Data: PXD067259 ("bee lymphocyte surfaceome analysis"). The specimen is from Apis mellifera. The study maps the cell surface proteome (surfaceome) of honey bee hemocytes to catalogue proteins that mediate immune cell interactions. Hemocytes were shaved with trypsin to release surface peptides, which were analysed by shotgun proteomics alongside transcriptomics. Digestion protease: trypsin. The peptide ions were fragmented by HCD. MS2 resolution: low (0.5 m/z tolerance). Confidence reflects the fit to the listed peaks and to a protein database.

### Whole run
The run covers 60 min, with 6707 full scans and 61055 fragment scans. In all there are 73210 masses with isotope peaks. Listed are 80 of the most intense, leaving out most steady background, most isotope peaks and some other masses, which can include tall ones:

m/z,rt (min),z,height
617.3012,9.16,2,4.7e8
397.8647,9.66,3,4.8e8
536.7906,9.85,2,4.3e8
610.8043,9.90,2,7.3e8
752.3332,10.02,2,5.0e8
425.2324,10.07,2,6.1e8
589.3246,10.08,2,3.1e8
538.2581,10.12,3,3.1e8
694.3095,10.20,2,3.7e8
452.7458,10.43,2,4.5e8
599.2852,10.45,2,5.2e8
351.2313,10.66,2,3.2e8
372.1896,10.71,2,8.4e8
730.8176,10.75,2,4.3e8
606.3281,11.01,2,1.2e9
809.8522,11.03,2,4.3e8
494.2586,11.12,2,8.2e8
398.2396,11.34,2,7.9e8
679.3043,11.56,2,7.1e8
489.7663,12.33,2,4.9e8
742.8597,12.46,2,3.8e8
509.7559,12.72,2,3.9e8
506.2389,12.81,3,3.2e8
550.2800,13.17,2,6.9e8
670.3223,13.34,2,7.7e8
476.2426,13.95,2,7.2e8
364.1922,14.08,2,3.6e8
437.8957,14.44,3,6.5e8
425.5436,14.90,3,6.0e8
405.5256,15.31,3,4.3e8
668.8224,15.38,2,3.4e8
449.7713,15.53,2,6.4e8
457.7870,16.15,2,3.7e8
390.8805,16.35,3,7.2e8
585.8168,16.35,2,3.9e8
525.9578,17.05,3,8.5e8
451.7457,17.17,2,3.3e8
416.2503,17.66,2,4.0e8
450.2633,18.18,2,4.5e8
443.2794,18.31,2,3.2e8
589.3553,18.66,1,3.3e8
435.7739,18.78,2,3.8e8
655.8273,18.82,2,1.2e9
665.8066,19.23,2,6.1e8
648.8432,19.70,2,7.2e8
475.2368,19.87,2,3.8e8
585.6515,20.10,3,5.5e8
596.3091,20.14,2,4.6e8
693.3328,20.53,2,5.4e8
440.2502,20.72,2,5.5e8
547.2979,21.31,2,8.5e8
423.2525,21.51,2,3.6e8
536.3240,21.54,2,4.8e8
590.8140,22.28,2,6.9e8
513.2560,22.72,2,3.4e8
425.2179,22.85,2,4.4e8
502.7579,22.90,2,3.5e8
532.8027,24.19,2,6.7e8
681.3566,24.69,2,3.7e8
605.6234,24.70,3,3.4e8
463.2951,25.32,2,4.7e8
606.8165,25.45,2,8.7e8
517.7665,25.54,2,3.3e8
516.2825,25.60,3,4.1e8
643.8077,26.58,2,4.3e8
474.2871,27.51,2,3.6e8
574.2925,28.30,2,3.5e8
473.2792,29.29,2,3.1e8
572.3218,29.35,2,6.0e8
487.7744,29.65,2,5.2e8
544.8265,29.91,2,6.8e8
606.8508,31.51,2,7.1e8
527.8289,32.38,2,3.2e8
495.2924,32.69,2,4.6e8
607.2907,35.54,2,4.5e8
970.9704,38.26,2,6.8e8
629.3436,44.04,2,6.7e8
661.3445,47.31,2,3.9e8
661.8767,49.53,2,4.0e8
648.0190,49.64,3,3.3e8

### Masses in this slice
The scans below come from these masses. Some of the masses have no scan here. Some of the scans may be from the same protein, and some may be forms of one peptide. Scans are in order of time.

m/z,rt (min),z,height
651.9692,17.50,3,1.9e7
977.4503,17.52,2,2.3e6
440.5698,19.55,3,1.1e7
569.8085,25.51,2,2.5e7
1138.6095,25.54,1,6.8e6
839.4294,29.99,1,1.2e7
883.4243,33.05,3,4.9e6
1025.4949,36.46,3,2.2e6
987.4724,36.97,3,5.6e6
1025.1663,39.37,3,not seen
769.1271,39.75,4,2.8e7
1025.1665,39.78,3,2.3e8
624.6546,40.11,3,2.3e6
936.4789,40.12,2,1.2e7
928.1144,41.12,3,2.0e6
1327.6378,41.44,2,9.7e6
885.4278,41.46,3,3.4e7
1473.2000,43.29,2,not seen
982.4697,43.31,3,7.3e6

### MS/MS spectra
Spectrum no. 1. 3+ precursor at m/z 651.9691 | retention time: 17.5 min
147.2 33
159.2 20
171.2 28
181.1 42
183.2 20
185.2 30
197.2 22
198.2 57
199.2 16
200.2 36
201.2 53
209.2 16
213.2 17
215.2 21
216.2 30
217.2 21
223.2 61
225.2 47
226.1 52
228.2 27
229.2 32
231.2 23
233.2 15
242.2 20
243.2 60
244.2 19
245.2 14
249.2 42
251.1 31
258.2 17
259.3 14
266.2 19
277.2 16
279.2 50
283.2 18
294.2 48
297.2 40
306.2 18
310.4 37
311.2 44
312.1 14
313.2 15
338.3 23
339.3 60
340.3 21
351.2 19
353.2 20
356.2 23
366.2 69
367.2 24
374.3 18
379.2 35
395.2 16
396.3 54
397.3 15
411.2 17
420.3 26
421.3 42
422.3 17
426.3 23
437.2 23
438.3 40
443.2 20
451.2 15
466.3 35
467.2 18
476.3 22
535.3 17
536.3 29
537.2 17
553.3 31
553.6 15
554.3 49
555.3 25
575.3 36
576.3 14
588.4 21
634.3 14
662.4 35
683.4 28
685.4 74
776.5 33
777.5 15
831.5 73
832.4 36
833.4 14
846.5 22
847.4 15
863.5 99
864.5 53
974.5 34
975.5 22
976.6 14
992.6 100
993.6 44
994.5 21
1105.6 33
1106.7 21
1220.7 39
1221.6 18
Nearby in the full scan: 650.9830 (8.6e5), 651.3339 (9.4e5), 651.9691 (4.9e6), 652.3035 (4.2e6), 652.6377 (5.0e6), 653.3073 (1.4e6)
Assigned peaks: y(1) +K 147.2, y(2) +Y 310.4, y(3) +Q 438.3, y(4) +H 575.3, y(5) +S 662.4, y(6) +N 776.5, y(7) +S 863.5, y(8) +E 992.6, y(9) +I 1105.6, y(9)++ 553.3, y(10) +D 1220.7, b(2) +QN 243.2, b(3) +L 356.2, y(3)-H2O 420.3, y(7)-NH3 846.5, b(2)-H2O 225.2, b(2)-NH3 226.1, b(3)-H2O 338.3, b(3)-NH3 339.3, b(4)-H2O 395.2, b(4)-NH3 396.3, b(5)-H2O 466.3, a(2) 215.2, b(4)-NH3 M+1 397.3, y(4) M+1 576.3, y(6) M+1 777.5, y(7)-NH3 M+1 847.4, y(7) M+1 864.5, y(8) M+1 993.6, y(9) M+1 1106.7, y(10) M+1 1221.6
Best match: QNLGASYDIESNSHQYK
Confidence: high

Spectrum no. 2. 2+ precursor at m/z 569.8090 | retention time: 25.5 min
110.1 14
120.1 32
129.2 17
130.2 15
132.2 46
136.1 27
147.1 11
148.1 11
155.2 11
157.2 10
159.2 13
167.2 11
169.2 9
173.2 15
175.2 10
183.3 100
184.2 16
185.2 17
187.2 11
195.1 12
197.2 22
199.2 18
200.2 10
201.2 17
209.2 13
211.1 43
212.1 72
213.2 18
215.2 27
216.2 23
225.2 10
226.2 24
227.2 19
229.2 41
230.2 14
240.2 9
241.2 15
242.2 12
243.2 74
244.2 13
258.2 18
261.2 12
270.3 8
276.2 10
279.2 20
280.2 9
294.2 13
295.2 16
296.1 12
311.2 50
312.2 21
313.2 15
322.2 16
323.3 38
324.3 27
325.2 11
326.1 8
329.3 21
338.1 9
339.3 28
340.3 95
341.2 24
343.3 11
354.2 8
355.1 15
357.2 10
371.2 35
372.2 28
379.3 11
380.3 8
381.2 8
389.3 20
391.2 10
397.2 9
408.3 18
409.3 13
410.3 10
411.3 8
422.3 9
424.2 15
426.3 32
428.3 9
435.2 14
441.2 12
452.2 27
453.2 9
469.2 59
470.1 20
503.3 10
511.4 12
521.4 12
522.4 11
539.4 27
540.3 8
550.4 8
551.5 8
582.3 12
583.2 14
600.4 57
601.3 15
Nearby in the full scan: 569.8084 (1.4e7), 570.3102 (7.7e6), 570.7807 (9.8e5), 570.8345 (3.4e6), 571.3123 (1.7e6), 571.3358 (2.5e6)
Assigned peaks: y(1) +L 132.2, y(2) +E 261.2, y(3) +Q 389.3, y(4) +N 503.3, y(5) +P 600.4, b(2) +IS 201.2, b(3) +Q 329.3, b(4) +P 426.3, b(5) +I 539.4, b(2)-H2O 183.3, b(3)-H2O 311.2, b(4)-H2O 408.3, a(2) 173.2, b(5) M+1 540.3, y(5) M+1 601.3
Best match: ISQPIPNQEL
Confidence: high

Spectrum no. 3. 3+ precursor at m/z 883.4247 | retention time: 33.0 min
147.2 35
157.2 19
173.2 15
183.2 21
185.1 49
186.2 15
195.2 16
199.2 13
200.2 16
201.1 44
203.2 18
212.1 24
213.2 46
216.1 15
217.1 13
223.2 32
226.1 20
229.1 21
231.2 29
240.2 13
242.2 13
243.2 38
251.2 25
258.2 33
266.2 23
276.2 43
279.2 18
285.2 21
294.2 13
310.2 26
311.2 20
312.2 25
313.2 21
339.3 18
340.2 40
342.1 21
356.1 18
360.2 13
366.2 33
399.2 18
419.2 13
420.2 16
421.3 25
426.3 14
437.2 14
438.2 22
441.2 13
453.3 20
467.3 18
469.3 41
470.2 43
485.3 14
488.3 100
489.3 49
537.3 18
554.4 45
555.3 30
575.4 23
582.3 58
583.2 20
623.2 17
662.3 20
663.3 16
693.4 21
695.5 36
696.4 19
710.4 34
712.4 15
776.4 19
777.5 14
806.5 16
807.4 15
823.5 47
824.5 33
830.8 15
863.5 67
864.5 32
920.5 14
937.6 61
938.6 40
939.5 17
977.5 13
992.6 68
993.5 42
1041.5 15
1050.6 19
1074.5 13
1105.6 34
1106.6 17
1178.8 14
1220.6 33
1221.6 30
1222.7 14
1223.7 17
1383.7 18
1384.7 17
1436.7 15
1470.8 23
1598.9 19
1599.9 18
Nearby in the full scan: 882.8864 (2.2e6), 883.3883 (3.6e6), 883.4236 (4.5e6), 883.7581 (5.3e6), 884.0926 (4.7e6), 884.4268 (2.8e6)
Against scan 1, this peptide measures about 694.37 Da heavier. Shared peaks include that scan's y(3), y(4), y(5), y(6), y(7), y(8), y(9) and y(10). Moved by the same mass: that scan's b(2) to 937.6 (b(8) here), b(3) to 1050.6 (b(9) here).
Assigned peaks: y(1) +K 147.2, y(2) +Y 310.2, y(3) +Q 438.2, y(4) +H 575.4, y(5) +S 662.3, y(6) +N 776.4, y(7) +S 863.5, y(8) +E 992.6, y(9) +I 1105.6, y(10) +D 1220.6, y(11) +Y 1383.7, y(12) +S 1470.8, y(14) +GA 1598.9, y(17)++ +QNL 977.5, b(4) 453.3, b(5) +E 582.3, b(6) +L 695.5, b(7) +Q 823.5, b(8) +N 937.6, b(9) +L 1050.6, b(11) +GA 1178.8, y(3)-NH3 421.3, b(7)-NH3 806.5, a(2) 183.2, a(5) or b(10)++ 554.4, b(5) M+1 583.2, b(6) M+1 696.4, y(7) M+1 864.5, b(8) M+1 938.6, y(8) M+1 993.5, y(9) M+1 1106.6, y(10) M+1 1221.6, y(11) M+1 1384.7, y(14) M+1 1599.9
Best match: IPNQELQNLGASYDIESNSHQYK
Confidence: high

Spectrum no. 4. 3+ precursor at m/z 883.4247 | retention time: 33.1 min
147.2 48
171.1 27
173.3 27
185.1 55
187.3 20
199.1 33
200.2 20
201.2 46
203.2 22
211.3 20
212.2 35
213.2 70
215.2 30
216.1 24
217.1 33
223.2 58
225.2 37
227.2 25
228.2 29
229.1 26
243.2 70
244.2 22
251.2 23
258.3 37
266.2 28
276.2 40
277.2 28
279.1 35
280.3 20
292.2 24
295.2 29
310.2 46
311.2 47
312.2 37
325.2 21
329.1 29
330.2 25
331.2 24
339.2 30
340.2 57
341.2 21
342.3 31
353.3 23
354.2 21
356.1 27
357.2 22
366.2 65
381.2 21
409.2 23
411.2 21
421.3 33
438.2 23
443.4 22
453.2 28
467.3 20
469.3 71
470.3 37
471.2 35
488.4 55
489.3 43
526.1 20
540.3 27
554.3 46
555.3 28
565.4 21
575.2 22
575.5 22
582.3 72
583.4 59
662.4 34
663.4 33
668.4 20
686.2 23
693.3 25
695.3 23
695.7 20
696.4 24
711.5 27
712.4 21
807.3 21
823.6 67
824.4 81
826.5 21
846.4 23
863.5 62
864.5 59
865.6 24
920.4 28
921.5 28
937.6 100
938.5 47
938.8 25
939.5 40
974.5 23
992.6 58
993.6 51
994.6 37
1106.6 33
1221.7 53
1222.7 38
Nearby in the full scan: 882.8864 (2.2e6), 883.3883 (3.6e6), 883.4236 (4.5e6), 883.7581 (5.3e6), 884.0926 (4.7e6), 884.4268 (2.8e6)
The same precursor as scan 3 and at about the same time. Shared peaks include that scan's b(7), b(8), y(1), y(2), y(3), y(5), y(7) and y(8).
Assigned peaks: y(1) +K 147.2, y(2) +Y 310.2, y(3) +Q 438.2, y(5) +SH 662.4, y(7) +SN 863.5, y(8) +E 992.6, b(2) +IP 211.3, b(3) +N 325.2, b(4) +Q 453.2, b(5) +E 582.3, b(7) +LQ 823.6, b(8) +N 937.6, y(2)-H2O 292.2, y(7)-NH3 846.4, y(8)-H2O 974.5, b(5)-NH3 565.4, b(8) M+1 938.5
Best match: IPNQELQNLGASYDIESNSHQYK
Confidence: high

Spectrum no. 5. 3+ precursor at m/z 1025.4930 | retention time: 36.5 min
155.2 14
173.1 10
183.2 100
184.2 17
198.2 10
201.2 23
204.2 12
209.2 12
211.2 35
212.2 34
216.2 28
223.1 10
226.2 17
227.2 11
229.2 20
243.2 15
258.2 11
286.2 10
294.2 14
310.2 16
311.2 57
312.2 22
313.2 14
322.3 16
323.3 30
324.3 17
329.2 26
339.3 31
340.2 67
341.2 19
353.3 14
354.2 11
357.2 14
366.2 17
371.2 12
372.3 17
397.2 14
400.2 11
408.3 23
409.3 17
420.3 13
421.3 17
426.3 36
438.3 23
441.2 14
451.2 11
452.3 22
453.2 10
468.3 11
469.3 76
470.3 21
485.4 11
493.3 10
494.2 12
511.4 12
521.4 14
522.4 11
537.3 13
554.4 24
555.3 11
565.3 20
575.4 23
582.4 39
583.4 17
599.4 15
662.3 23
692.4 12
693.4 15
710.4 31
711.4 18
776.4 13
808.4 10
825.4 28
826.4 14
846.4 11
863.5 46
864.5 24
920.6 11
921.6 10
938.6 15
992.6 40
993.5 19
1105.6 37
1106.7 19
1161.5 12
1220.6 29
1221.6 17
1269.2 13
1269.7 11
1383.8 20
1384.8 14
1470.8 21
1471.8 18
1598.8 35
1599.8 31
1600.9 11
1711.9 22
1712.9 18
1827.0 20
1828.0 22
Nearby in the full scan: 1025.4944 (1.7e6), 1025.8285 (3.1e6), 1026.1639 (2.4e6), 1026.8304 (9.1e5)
Relative to scan 3, this peptide measures about 426.20 Da heavier. Shared peaks include that scan's y(6), y(7), y(8), y(9), y(10), y(11), y(12) and y(14).
Assigned peaks: y(2) +YK 310.2, y(3) +Q 438.3, y(4) +H 575.4, y(5) +S 662.3, y(6) +N 776.4, y(7) +S 863.5, y(8) +E 992.6, y(9) +I 1105.6, y(10) +D 1220.6, y(11) +Y 1383.8, y(11)++ 692.4, y(12) +S 1470.8, y(14) +GA 1598.8, y(15) +L 1711.9, b(2) +IS 201.2, b(3) +Q 329.2, b(4) +P 426.3, y(3)-H2O 420.3, y(3)-NH3 421.3, b(2)-H2O 183.2, b(3)-H2O 311.2, b(4)-H2O 408.3, a(2) 173.1, a(5) 511.4, y(16) or a(17) 1827.0, y(7) M+1 864.5, y(8) M+1 993.5, y(10) M+1 1221.6, y(11) M+1 1384.8, y(12) M+1 1471.8, y(14) M+1 1599.8, y(15) M+1 1712.9
Best match: ISQPIPNQELQN[+0.9840]LGASYDIESNSHQYK
Confidence: low
Runners-up: ISQPIPN[+0.9840]QELQNLGASYDIESNSHQYK (very low); ISQPIPNQELQ[+0.9840]NLGASYDIESNSHQYK (very low); ISQPIPNQ[+0.9840]ELQNLGASYDIESNSHQYK (very low)
The site of the modification is ambiguous.

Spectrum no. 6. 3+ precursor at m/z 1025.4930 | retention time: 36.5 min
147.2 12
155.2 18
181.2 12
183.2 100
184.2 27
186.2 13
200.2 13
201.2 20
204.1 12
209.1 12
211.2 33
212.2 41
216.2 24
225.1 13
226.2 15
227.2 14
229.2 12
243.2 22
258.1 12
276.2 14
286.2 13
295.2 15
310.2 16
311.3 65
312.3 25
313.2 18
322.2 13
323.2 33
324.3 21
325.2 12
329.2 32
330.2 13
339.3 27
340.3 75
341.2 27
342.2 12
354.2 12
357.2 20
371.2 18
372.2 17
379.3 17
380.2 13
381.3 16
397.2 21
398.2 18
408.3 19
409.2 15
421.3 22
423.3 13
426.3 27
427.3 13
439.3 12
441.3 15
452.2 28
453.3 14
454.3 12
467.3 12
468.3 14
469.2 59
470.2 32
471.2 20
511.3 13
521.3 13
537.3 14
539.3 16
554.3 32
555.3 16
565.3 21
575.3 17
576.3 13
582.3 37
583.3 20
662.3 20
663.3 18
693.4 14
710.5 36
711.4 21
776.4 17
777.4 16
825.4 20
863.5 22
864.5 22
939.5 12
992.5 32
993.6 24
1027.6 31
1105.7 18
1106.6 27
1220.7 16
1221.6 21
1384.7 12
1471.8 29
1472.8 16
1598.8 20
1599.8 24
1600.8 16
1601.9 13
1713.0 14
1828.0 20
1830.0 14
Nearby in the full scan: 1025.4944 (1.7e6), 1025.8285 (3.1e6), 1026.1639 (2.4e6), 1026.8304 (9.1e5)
Relative to scan 3, the neutral mass is about 426.20 Da heavier. Shared peaks include scan 3's y(1) and y(2). Moved by the same mass: that scan's y(3) to 864.5 (y(7) here).
Assigned peaks: y(1) +K 147.2, y(2) +Y 310.2, y(3) +Q[+0.9840] 439.3, y(6) +NSH 777.4, y(7) +S 864.5, y(9) +IE 1106.6, y(10) +D 1221.6, y(11) +Y 1384.7, y(12) +S 1471.8, y(14) +GA 1599.8, y(15) +L 1713.0, b(2) +IS 201.2, b(3) +Q 329.2, b(4) +P 426.3, b(5) +I 539.3, y(3)-H2O 421.3, b(2)-H2O 183.2, b(3)-H2O 311.3, b(4)-H2O 408.3, y(12) M+1 1472.8, y(14) M+1 1600.8
Best match: ISQPIPNQELQNLGASYDIESNSHQ[+0.9840]YK
Confidence: medium
Runners-up: ISQPIPNQELQNLGASYDIESN[+0.9840]SHQYK (very low)
The site of the modification is ambiguous.

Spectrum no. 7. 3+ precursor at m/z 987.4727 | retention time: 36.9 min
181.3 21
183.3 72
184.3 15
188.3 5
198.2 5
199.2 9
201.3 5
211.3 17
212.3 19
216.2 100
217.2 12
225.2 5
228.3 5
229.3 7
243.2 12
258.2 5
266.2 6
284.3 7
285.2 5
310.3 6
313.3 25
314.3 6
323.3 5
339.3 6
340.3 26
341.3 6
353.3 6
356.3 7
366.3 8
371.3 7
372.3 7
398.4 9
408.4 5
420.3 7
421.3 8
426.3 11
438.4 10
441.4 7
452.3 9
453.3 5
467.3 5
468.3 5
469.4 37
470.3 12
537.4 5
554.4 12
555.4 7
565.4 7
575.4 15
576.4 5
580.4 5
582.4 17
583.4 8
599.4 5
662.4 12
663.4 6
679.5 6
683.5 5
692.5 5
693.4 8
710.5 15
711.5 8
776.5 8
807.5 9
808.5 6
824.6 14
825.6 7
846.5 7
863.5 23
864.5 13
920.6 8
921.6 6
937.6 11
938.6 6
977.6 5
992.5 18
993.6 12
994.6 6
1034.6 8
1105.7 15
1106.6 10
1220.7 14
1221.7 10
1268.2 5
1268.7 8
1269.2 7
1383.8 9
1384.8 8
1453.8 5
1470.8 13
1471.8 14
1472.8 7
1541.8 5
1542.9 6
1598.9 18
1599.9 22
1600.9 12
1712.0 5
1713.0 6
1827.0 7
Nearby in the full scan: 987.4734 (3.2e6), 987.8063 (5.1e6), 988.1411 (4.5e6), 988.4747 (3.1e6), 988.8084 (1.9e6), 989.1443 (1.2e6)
Against scan 3, the neutral mass is about 312.14 Da heavier. The peaks in common include scan 3's y(7), y(8), y(9), y(10), y(11), y(12), y(14) and y(17)++.
Assigned peaks: y(2) +YK 310.3, y(3) +Q 438.4, y(4) +H 575.4, y(5) +S 662.4, y(6) +N 776.5, y(7) +S 863.5, y(8) +E 992.5, y(9) +I 1105.7, y(10) +D 1220.7, y(11) +Y 1383.8, y(11)++ 692.5, y(12) +S 1470.8, y(13) +A 1541.8, y(14) +G 1598.9, y(15) +L 1712.0, y(17)++ +QN 977.6, y(22)++ 1268.2, b(2) +SQ 216.2, b(3) +P 313.3, b(4) +I 426.3, b(13)++ 710.5, y(3)-H2O 420.3, y(3)-NH3 421.3, y(7)-NH3 846.5, y(12)-NH3 1453.8, b(2)-H2O 198.2, b(2)-NH3 199.2, b(4)-H2O 408.4, a(2) 188.3, a(4) 398.4, y(4) M+1 576.4, y(5) M+1 663.4, y(7) M+1 864.5, y(8) M+1 993.6, y(9) M+1 1106.6, y(10) M+1 1221.7, y(11) M+1 1384.8, y(12) M+1 1471.8, y(13) M+1 1542.9, y(14) M+1 1599.9, y(15) M+1 1713.0
Best match: SQPIPNQELQNLGASYDIESNSHQYK
Confidence: high

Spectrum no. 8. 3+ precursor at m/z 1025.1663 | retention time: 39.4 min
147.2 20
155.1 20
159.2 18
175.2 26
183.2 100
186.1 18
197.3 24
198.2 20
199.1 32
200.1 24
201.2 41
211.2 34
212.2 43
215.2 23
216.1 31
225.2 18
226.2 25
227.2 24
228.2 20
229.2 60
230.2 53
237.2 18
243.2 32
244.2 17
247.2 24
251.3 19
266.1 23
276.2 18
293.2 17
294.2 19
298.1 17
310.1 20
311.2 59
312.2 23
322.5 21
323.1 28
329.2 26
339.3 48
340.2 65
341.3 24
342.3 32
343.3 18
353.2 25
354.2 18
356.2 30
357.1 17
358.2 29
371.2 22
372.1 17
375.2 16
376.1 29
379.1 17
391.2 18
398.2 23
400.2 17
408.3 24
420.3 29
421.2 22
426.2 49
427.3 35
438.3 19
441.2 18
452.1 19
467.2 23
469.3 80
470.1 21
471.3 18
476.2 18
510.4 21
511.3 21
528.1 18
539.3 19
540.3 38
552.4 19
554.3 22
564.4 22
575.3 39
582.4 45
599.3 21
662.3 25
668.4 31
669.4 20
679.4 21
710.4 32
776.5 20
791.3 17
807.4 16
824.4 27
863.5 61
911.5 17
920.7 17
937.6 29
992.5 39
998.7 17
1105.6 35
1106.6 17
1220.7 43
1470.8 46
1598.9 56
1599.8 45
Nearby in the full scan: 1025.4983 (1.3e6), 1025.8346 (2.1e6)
Compared with scan 7, this peptide measures about 113.08 Da heavier. Shared peaks include that scan's y(5), y(6), y(7), y(8), y(9), y(10), y(12) and y(14). Shifted by that mass: scan 7's b(2) to 329.2 (b(3) here), b(3) to 426.2 (b(4) here), b(4) to 539.3 (b(5) here).
Assigned peaks: y(1) +K 147.2, y(2) +Y 310.1, y(3) +Q 438.3, y(4) +H 575.3, y(5) +S 662.3, y(6) +N 776.5, y(7) +S 863.5, y(8) +E 992.5, y(9) +I 1105.6, y(10) +D 1220.7, y(12) +SY 1470.8, y(14) +GA 1598.9, b(2) +IS 201.2, b(3) +Q 329.2, b(4) +P 426.2, b(5) +I 539.3, y(2)-NH3 293.2, y(3)-H2O 420.3, b(2)-H2O 183.2, b(4)-H2O 408.3, y(9) M+1 1106.6, y(14) M+1 1599.8
Best match: ISQPIPNQELQNLGASYDIESNSHQYK
Confidence: high

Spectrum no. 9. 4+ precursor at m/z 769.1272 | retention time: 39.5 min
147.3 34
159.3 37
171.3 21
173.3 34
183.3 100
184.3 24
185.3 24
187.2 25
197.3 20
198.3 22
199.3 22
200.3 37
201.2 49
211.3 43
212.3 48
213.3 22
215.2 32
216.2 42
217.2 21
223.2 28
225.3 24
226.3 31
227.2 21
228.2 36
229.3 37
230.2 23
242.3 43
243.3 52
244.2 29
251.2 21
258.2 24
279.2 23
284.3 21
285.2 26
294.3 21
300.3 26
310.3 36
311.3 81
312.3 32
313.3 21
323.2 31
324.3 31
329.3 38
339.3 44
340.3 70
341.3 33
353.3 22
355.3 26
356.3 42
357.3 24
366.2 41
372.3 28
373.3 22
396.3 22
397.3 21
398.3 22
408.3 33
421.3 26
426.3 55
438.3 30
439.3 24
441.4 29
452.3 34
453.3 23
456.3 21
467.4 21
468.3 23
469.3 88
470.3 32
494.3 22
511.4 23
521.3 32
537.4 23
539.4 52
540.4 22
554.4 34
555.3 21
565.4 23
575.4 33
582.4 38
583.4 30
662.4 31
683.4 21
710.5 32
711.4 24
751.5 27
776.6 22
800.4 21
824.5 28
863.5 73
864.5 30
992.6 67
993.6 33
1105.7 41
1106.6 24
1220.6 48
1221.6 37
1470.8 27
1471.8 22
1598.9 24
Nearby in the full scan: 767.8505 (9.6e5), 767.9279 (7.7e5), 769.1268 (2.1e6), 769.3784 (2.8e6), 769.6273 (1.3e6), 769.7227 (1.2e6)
Same neutral mass as scan 8, in a different charge state and at about the same time. The peaks in common include scan 8's y(5), y(6), y(7), y(8), y(9), y(10), y(12) and y(14).
Assigned peaks: y(1) +K 147.3, y(2) +Y 310.3, y(3) +Q 438.3, y(4) +H 575.4, y(5) +S 662.4, y(6) +N 776.6, y(7) +S 863.5, y(8) +E 992.6, y(9) +I 1105.7, y(10) +D 1220.6, y(12) +SY 1470.8, y(14) +GA 1598.9, b(2) +IS 201.2, b(3) +Q 329.3, b(4) +P 426.3, b(5) +I 539.4, y(3)-NH3 421.3, b(3)-H2O 311.3, a(2) 173.3, a(4) 398.3, a(5) 511.4, b(5) M+1 540.4, y(7) M+1 864.5, y(8) M+1 993.6, y(9) M+1 1106.6, y(10) M+1 1221.6, y(12) M+1 1471.8
Best match: ISQPIPNQELQNLGASYDIESNSHQYK
Confidence: high

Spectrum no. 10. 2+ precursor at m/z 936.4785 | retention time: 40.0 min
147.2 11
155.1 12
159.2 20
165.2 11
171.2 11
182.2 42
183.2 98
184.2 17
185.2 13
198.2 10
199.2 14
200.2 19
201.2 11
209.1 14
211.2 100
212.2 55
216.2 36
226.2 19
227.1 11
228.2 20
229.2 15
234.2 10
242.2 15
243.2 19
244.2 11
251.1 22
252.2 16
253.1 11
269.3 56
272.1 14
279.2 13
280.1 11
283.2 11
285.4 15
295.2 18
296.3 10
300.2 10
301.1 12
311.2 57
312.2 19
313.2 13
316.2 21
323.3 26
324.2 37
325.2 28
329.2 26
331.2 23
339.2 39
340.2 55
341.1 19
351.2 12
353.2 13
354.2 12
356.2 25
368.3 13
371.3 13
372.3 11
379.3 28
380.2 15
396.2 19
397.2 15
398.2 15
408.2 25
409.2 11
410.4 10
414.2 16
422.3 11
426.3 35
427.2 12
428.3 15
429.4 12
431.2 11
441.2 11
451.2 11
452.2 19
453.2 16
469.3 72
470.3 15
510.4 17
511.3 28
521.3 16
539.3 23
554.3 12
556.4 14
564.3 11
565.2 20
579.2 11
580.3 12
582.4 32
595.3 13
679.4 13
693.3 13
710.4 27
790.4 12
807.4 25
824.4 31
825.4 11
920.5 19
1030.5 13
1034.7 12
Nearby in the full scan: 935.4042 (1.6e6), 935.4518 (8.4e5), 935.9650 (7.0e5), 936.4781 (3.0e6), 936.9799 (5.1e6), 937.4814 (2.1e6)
Relative to scan 2, this peptide measures about 733.34 Da heavier. Shared peaks include that scan's b(2), b(3), b(4) and b(5).
Assigned peaks: y(1) +Y 182.2, y(2) +S 269.3, y(3) +A 340.2, y(4) +G 397.2, y(5) +L 510.4, b(2) +IS 201.2, b(3) +Q 329.2, b(4) +P 426.3, b(5) +I 539.3, y(2)-H2O 251.1, b(2)-H2O 183.2, b(3)-H2O 311.2, b(4)-H2O 408.2, b(5)-H2O 521.3, a(3) 301.1, b(4) M+1 427.2
Best match: ISQPIPNQELQNLGASY
Confidence: high

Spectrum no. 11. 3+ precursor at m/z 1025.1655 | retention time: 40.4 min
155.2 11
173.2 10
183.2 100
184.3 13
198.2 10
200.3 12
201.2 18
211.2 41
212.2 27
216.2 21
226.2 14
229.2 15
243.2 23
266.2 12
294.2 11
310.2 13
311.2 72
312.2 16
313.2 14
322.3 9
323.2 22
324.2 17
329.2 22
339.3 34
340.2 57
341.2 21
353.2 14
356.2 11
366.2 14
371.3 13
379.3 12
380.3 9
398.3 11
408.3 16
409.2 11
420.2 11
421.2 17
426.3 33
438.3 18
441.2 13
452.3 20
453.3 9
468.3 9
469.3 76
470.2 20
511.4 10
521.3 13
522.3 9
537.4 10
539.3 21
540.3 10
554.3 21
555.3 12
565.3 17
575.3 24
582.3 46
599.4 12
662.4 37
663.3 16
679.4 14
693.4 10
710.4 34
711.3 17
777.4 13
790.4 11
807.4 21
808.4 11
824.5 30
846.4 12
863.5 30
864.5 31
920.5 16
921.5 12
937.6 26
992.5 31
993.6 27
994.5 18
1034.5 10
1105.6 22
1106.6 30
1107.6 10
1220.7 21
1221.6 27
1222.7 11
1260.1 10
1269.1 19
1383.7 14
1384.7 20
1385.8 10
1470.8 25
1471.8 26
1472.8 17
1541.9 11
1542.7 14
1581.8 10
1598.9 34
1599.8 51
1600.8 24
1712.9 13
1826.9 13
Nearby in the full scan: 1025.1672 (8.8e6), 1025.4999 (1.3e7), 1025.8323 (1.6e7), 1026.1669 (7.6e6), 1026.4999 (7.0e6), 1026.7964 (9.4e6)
The same precursor as scan 8. The peaks in common include that scan's y(4), y(5), y(7), y(8), y(9), y(10), y(12) and y(14).
Assigned peaks: y(2) +YK 310.2, y(3) +Q 438.3, y(4) +H 575.3, y(5) +S 662.4, y(7) +SN 863.5, y(8) +E 992.5, y(9) +I 1105.6, y(10) +D 1220.7, y(11) +Y 1383.7, y(12) +S 1470.8, y(13) +A 1541.9, y(14) +G 1598.9, b(2) +IS 201.2, b(3) +Q 329.2, b(4) +P 426.3, b(5) +I 539.3, y(3)-NH3 421.2, b(2)-H2O 183.2, b(3)-H2O 311.2, b(4)-H2O 408.3, b(5)-H2O 521.3, a(2) 173.2, a(4) 398.3, a(5) 511.4, y(7)-NH3 or b(16)++ 846.4, b(5) M+1 540.3, y(5) M+1 663.3
Best match: ISQPIPNQELQNLGASYDIESNSHQYK
Confidence: high

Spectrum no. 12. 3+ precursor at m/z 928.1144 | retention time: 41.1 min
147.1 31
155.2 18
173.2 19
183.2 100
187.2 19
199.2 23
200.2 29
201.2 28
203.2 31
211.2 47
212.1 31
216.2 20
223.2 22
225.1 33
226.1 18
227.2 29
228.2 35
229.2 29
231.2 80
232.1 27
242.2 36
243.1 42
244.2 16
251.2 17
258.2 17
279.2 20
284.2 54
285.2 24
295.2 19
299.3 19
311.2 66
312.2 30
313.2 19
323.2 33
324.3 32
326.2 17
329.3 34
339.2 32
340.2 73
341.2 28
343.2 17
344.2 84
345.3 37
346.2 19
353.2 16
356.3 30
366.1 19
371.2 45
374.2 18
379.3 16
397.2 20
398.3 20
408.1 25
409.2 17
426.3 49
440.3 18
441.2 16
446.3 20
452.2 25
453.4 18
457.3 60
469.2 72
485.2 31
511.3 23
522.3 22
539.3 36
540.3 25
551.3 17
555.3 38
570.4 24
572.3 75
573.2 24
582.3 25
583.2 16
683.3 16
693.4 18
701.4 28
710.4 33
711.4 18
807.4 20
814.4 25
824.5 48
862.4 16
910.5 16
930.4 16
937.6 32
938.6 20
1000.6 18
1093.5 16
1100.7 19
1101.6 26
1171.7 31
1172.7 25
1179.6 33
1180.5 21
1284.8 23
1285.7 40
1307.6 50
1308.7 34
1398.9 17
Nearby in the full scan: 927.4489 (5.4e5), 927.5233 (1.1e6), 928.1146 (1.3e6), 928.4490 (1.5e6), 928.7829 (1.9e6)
Against scan 11, this peptide measures about 291.15 Da lighter. Shared peaks include scan 11's b(3), b(4) and b(5). Shifted by that mass: that scan's y(3) to 147.1 (y(1) here), y(4) to 284.2 (y(2) here), y(5) to 371.2 (y(3) here), y(7) to 572.3 (y(5) here), y(8) to 701.4 (y(6) here).
Assigned peaks: y(1) +Q 147.1, y(2) +H 284.2, y(3) +S 371.2, y(4) +N 485.2, y(4)++ 243.1, y(5) +S 572.3, y(6) +E 701.4, y(7) +I 814.4, y(10) +SYD 1179.6, y(12) +GA 1307.6, b(3) +ISQ 329.3, b(4) +P 426.3, b(5) +I 539.3, y(3)-H2O 353.2, y(6)-H2O 683.3, b(3)-H2O 311.2, b(5)-NH3 522.3, a(2) 173.2, a(5) 511.3, y(5) M+1 573.2, y(10) M+1 1180.5, y(12) M+1 1308.7
Best match: ISQPIPNQELQNLGASYDIESNSHQ
Confidence: high

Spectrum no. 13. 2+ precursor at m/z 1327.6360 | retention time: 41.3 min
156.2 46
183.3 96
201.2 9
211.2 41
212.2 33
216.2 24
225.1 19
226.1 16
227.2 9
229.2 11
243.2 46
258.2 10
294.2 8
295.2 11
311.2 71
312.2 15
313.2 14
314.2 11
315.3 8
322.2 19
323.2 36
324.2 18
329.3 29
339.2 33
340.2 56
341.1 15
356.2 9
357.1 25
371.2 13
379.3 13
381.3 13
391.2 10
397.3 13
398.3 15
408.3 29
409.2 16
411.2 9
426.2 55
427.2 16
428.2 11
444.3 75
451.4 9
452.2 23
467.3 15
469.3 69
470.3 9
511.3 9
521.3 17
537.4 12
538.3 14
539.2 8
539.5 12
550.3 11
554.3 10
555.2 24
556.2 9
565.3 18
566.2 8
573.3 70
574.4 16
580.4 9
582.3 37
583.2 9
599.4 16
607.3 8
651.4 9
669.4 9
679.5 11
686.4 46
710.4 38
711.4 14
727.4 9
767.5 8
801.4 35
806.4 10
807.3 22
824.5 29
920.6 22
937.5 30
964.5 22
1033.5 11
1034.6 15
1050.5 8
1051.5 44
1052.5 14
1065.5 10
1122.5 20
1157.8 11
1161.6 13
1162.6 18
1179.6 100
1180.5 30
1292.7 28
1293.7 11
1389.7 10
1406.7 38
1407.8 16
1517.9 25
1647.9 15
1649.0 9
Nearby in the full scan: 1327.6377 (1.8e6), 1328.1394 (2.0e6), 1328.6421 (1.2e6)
Compared with scan 12, the neutral mass is about 128.06 Da lighter. Shared peaks include that scan's b(3) and b(4). Shifted by that mass: that scan's y(2) to 156.2 (y(1) here), y(3) to 243.2 (y(2) here), y(4) to 357.1 (y(3) here), y(5) to 444.3 (y(4) here), y(6) to 573.3 (y(5) here).
Assigned peaks: y(1) +H 156.2, y(2) +S 243.2, y(3) +N 357.1, y(4) +S 444.3, y(5) +E 573.3, y(6) +I 686.4, y(7) +D 801.4, y(8) +Y 964.5, y(9) +S 1051.5, y(10) +A 1122.5, y(11) +G 1179.6, y(12) +L 1292.7, y(13) +N 1406.7, y(15) +LQ 1647.9, y(15)++ 824.5, b(2) +IS 201.2, b(3) +Q 329.3, b(4) +P 426.2, y(3)-H2O 339.2, y(3)-NH3 340.2, y(9)-H2O 1033.5, y(11)-H2O 1161.6, y(11)-NH3 1162.6, b(2)-H2O 183.3, b(3)-H2O 311.2, b(4)-H2O 408.3, b(5)-H2O 521.3, a(4) 398.3, a(5) 511.3, y(5) M+1 574.4, y(9) M+1 1052.5, y(11) M+1 1180.5, y(12) M+1 1293.7, y(13) M+1 1407.8, y(15) M+1 1649.0
Best match: ISQPIPNQELQNLGASYDIESNSH
Confidence: high

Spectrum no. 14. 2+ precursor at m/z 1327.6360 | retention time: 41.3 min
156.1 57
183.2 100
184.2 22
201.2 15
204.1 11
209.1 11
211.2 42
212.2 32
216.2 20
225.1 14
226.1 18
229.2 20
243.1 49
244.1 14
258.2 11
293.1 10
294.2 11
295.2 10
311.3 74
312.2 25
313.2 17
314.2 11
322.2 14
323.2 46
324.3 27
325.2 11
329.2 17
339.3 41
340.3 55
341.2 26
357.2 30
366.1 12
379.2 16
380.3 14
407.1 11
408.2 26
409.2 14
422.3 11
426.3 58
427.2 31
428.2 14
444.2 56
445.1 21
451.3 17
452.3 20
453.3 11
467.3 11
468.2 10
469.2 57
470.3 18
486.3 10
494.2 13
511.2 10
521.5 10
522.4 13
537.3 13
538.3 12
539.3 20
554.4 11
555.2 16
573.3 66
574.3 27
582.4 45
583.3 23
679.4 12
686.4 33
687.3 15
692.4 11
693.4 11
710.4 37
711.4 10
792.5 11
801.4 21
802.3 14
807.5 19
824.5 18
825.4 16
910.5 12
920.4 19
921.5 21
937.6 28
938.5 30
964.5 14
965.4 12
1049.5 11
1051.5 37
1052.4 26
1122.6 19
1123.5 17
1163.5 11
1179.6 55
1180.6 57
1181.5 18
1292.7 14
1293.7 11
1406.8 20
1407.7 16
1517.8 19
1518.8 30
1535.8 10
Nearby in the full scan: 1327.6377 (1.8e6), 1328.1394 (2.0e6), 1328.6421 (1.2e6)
Same precursor as scan 13 and at about the same time. The peaks in common include that scan's y(7), y(8), y(9), y(10), y(11), y(12), y(13) and y(15)++.
Assigned peaks: y(1) +H 156.1, y(2) +S 243.1, y(3) +N 357.2, y(4) +S 444.2, y(5) +E 573.3, y(6) +I 686.4, y(7) +D 801.4, y(8) +Y 964.5, y(9) +S 1051.5, y(10) +A 1122.6, y(11) +G 1179.6, y(12) +L 1292.7, y(13) +N 1406.8, y(15)++ +LQ 824.5, b(2) +IS 201.2, b(3) +Q 329.2, b(4) +P 426.3, b(5) +I 539.3, b(2)-H2O 183.2, b(3)-H2O 311.3, b(4)-H2O 408.2, b(5)-NH3 522.4, y(4) M+1 445.1, y(5) M+1 574.3, y(6) M+1 687.3, y(7) M+1 802.3, y(9) M+1 1052.4, y(10) M+1 1123.5, y(12) M+1 1293.7, y(13) M+1 1407.7
Best match: ISQPIPNQELQNLGASYDIESNSH
Confidence: high

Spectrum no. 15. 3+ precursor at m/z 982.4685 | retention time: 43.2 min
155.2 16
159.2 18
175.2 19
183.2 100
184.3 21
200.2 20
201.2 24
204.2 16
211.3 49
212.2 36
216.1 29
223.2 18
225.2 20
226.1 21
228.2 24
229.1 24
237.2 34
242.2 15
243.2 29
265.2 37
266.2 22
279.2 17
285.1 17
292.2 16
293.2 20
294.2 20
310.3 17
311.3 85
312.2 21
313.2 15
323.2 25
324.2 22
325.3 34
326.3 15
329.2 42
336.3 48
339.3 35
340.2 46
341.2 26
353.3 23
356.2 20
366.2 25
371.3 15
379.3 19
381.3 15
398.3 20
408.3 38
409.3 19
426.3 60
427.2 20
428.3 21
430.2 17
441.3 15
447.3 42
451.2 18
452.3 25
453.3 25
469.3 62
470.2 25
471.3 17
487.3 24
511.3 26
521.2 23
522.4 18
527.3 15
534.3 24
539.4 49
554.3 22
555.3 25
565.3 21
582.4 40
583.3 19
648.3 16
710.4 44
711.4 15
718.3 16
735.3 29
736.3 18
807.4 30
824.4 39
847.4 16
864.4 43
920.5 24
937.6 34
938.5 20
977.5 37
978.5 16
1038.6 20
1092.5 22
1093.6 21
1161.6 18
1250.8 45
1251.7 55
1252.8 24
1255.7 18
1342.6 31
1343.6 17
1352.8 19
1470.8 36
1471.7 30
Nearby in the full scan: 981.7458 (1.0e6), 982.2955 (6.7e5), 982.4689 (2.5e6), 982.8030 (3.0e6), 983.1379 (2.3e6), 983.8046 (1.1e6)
Compared with scan 11, this peptide measures about 128.09 Da lighter. Recurring here: scan 11's b(2), b(3), b(4) and b(5). Moved by the same mass: scan 11's y(3) to 310.3 (y(2) here), y(4) to 447.3 (y(3) here), y(5) to 534.3 (y(4) here), y(7) to 735.3 (y(6) here), y(8) to 864.4 (y(7) here).
Assigned peaks: y(2) +QY 310.3, y(3) +H 447.3, y(4) +S 534.3, y(5) +N 648.3, y(6) +S 735.3, y(7) +E 864.4, y(8) +I 977.5, y(9) +D 1092.5, y(10) +Y 1255.7, y(11) +S 1342.6, y(13) +GA 1470.8, b(2) +IS 201.2, b(3) +Q 329.2, b(4) +P 426.3, b(5) +I 539.4, y(2)-H2O 292.2, y(2)-NH3 293.2, y(3)-NH3 430.2, y(6)-NH3 718.3, y(7)-NH3 847.4, b(4)-H2O 408.3, a(4) 398.3, b(4) M+1 427.2, y(8) M+1 978.5, y(11) M+1 1343.6, y(13) M+1 1471.7
Best match: ISQPIPNQELQNLGASYDIESNSHQY
Confidence: high

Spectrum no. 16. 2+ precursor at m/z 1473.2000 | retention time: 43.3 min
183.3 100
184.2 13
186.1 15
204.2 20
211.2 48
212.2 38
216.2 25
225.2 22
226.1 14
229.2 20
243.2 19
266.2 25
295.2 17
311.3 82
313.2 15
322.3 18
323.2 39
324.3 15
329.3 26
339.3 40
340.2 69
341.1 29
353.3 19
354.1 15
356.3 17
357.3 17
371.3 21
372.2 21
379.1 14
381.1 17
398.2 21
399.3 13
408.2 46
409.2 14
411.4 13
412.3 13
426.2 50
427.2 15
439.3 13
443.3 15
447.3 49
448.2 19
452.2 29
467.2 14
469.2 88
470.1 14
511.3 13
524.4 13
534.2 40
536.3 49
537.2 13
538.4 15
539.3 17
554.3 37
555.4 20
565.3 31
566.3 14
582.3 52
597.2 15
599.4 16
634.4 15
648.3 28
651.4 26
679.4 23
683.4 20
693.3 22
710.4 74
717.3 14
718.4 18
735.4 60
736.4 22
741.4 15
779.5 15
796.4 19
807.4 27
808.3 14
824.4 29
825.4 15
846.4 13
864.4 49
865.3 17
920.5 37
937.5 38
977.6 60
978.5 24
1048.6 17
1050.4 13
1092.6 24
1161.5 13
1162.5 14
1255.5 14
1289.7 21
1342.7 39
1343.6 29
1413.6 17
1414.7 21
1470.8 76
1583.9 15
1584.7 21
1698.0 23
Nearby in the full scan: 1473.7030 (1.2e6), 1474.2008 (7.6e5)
Same neutral mass as scan 15, in a different charge state and at about the same time. The peaks in common include that scan's y(5), y(6), y(7), y(8), y(9), y(10), y(11) and y(13).
Assigned peaks: y(3) +HQY 447.3, y(4) +S 534.2, y(5) +N 648.3, y(6) +S 735.4, y(7) +E 864.4, y(8) +I 977.6, y(9) +D 1092.6, y(10) +Y 1255.5, y(11) +S 1342.7, y(12) +A 1413.6, y(13) +G 1470.8, y(14) +L 1583.9, y(15) +N 1698.0, b(3) +ISQ 329.3, b(4) +P 426.2, b(5) +I 539.3, y(6)-H2O 717.3, y(6)-NH3 718.4, y(7)-H2O 846.4, b(2)-H2O 183.3, b(3)-H2O 311.3, b(4)-H2O 408.2, a(4) 398.2, a(5) 511.3, b(4) M+1 427.2, y(3) M+1 448.2, y(6) M+1 736.4, y(7) M+1 865.3, y(8) M+1 978.5, y(11) M+1 1343.6
Best match: ISQPIPNQELQNLGASYDIESNSHQY
Confidence: high

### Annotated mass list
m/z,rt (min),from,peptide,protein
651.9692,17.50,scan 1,QNLGASYDIESNSHQYK,Hex110
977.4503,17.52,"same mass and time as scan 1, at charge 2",QNLGASYDIESNSHQYK,Hex110
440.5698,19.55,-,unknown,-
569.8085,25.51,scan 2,ISQPIPNQEL,Hex110
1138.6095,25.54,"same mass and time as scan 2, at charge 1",ISQPIPNQEL,Hex110
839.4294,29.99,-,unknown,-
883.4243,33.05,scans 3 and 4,IPNQELQNLGASYDIESNSHQYK,Hex110
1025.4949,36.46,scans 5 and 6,ISQPIPNQELQNLGASYDIESNSHQ[+0.9840]YK (site uncertain),Hex110
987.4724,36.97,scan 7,SQPIPNQELQNLGASYDIESNSHQYK,Hex110
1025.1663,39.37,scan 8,ISQPIPNQELQNLGASYDIESNSHQYK,Hex110
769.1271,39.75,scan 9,ISQPIPNQELQNLGASYDIESNSHQYK,Hex110
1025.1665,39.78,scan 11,ISQPIPNQELQNLGASYDIESNSHQYK,Hex110
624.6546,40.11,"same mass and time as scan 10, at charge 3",ISQPIPNQELQNLGASY,Hex110
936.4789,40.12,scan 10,ISQPIPNQELQNLGASY,Hex110
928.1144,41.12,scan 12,ISQPIPNQELQNLGASYDIESNSHQ,Hex110
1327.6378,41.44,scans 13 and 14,ISQPIPNQELQNLGASYDIESNSH,Hex110
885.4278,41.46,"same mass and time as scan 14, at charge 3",ISQPIPNQELQNLGASYDIESNSH,Hex110
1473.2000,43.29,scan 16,ISQPIPNQELQNLGASYDIESNSHQY,Hex110
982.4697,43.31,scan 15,ISQPIPNQELQNLGASYDIESNSHQY,Hex110

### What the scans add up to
- Scans 1, 2, 3, 4, 5, 6, 7, 8, 9, 10, 11, 12, 13, 14, 15 and 16: 9 peptides of Hexamerin 110 (Hex110, A0A7M6UMR7). These scans cover residues 43-69 of its 1010 residues.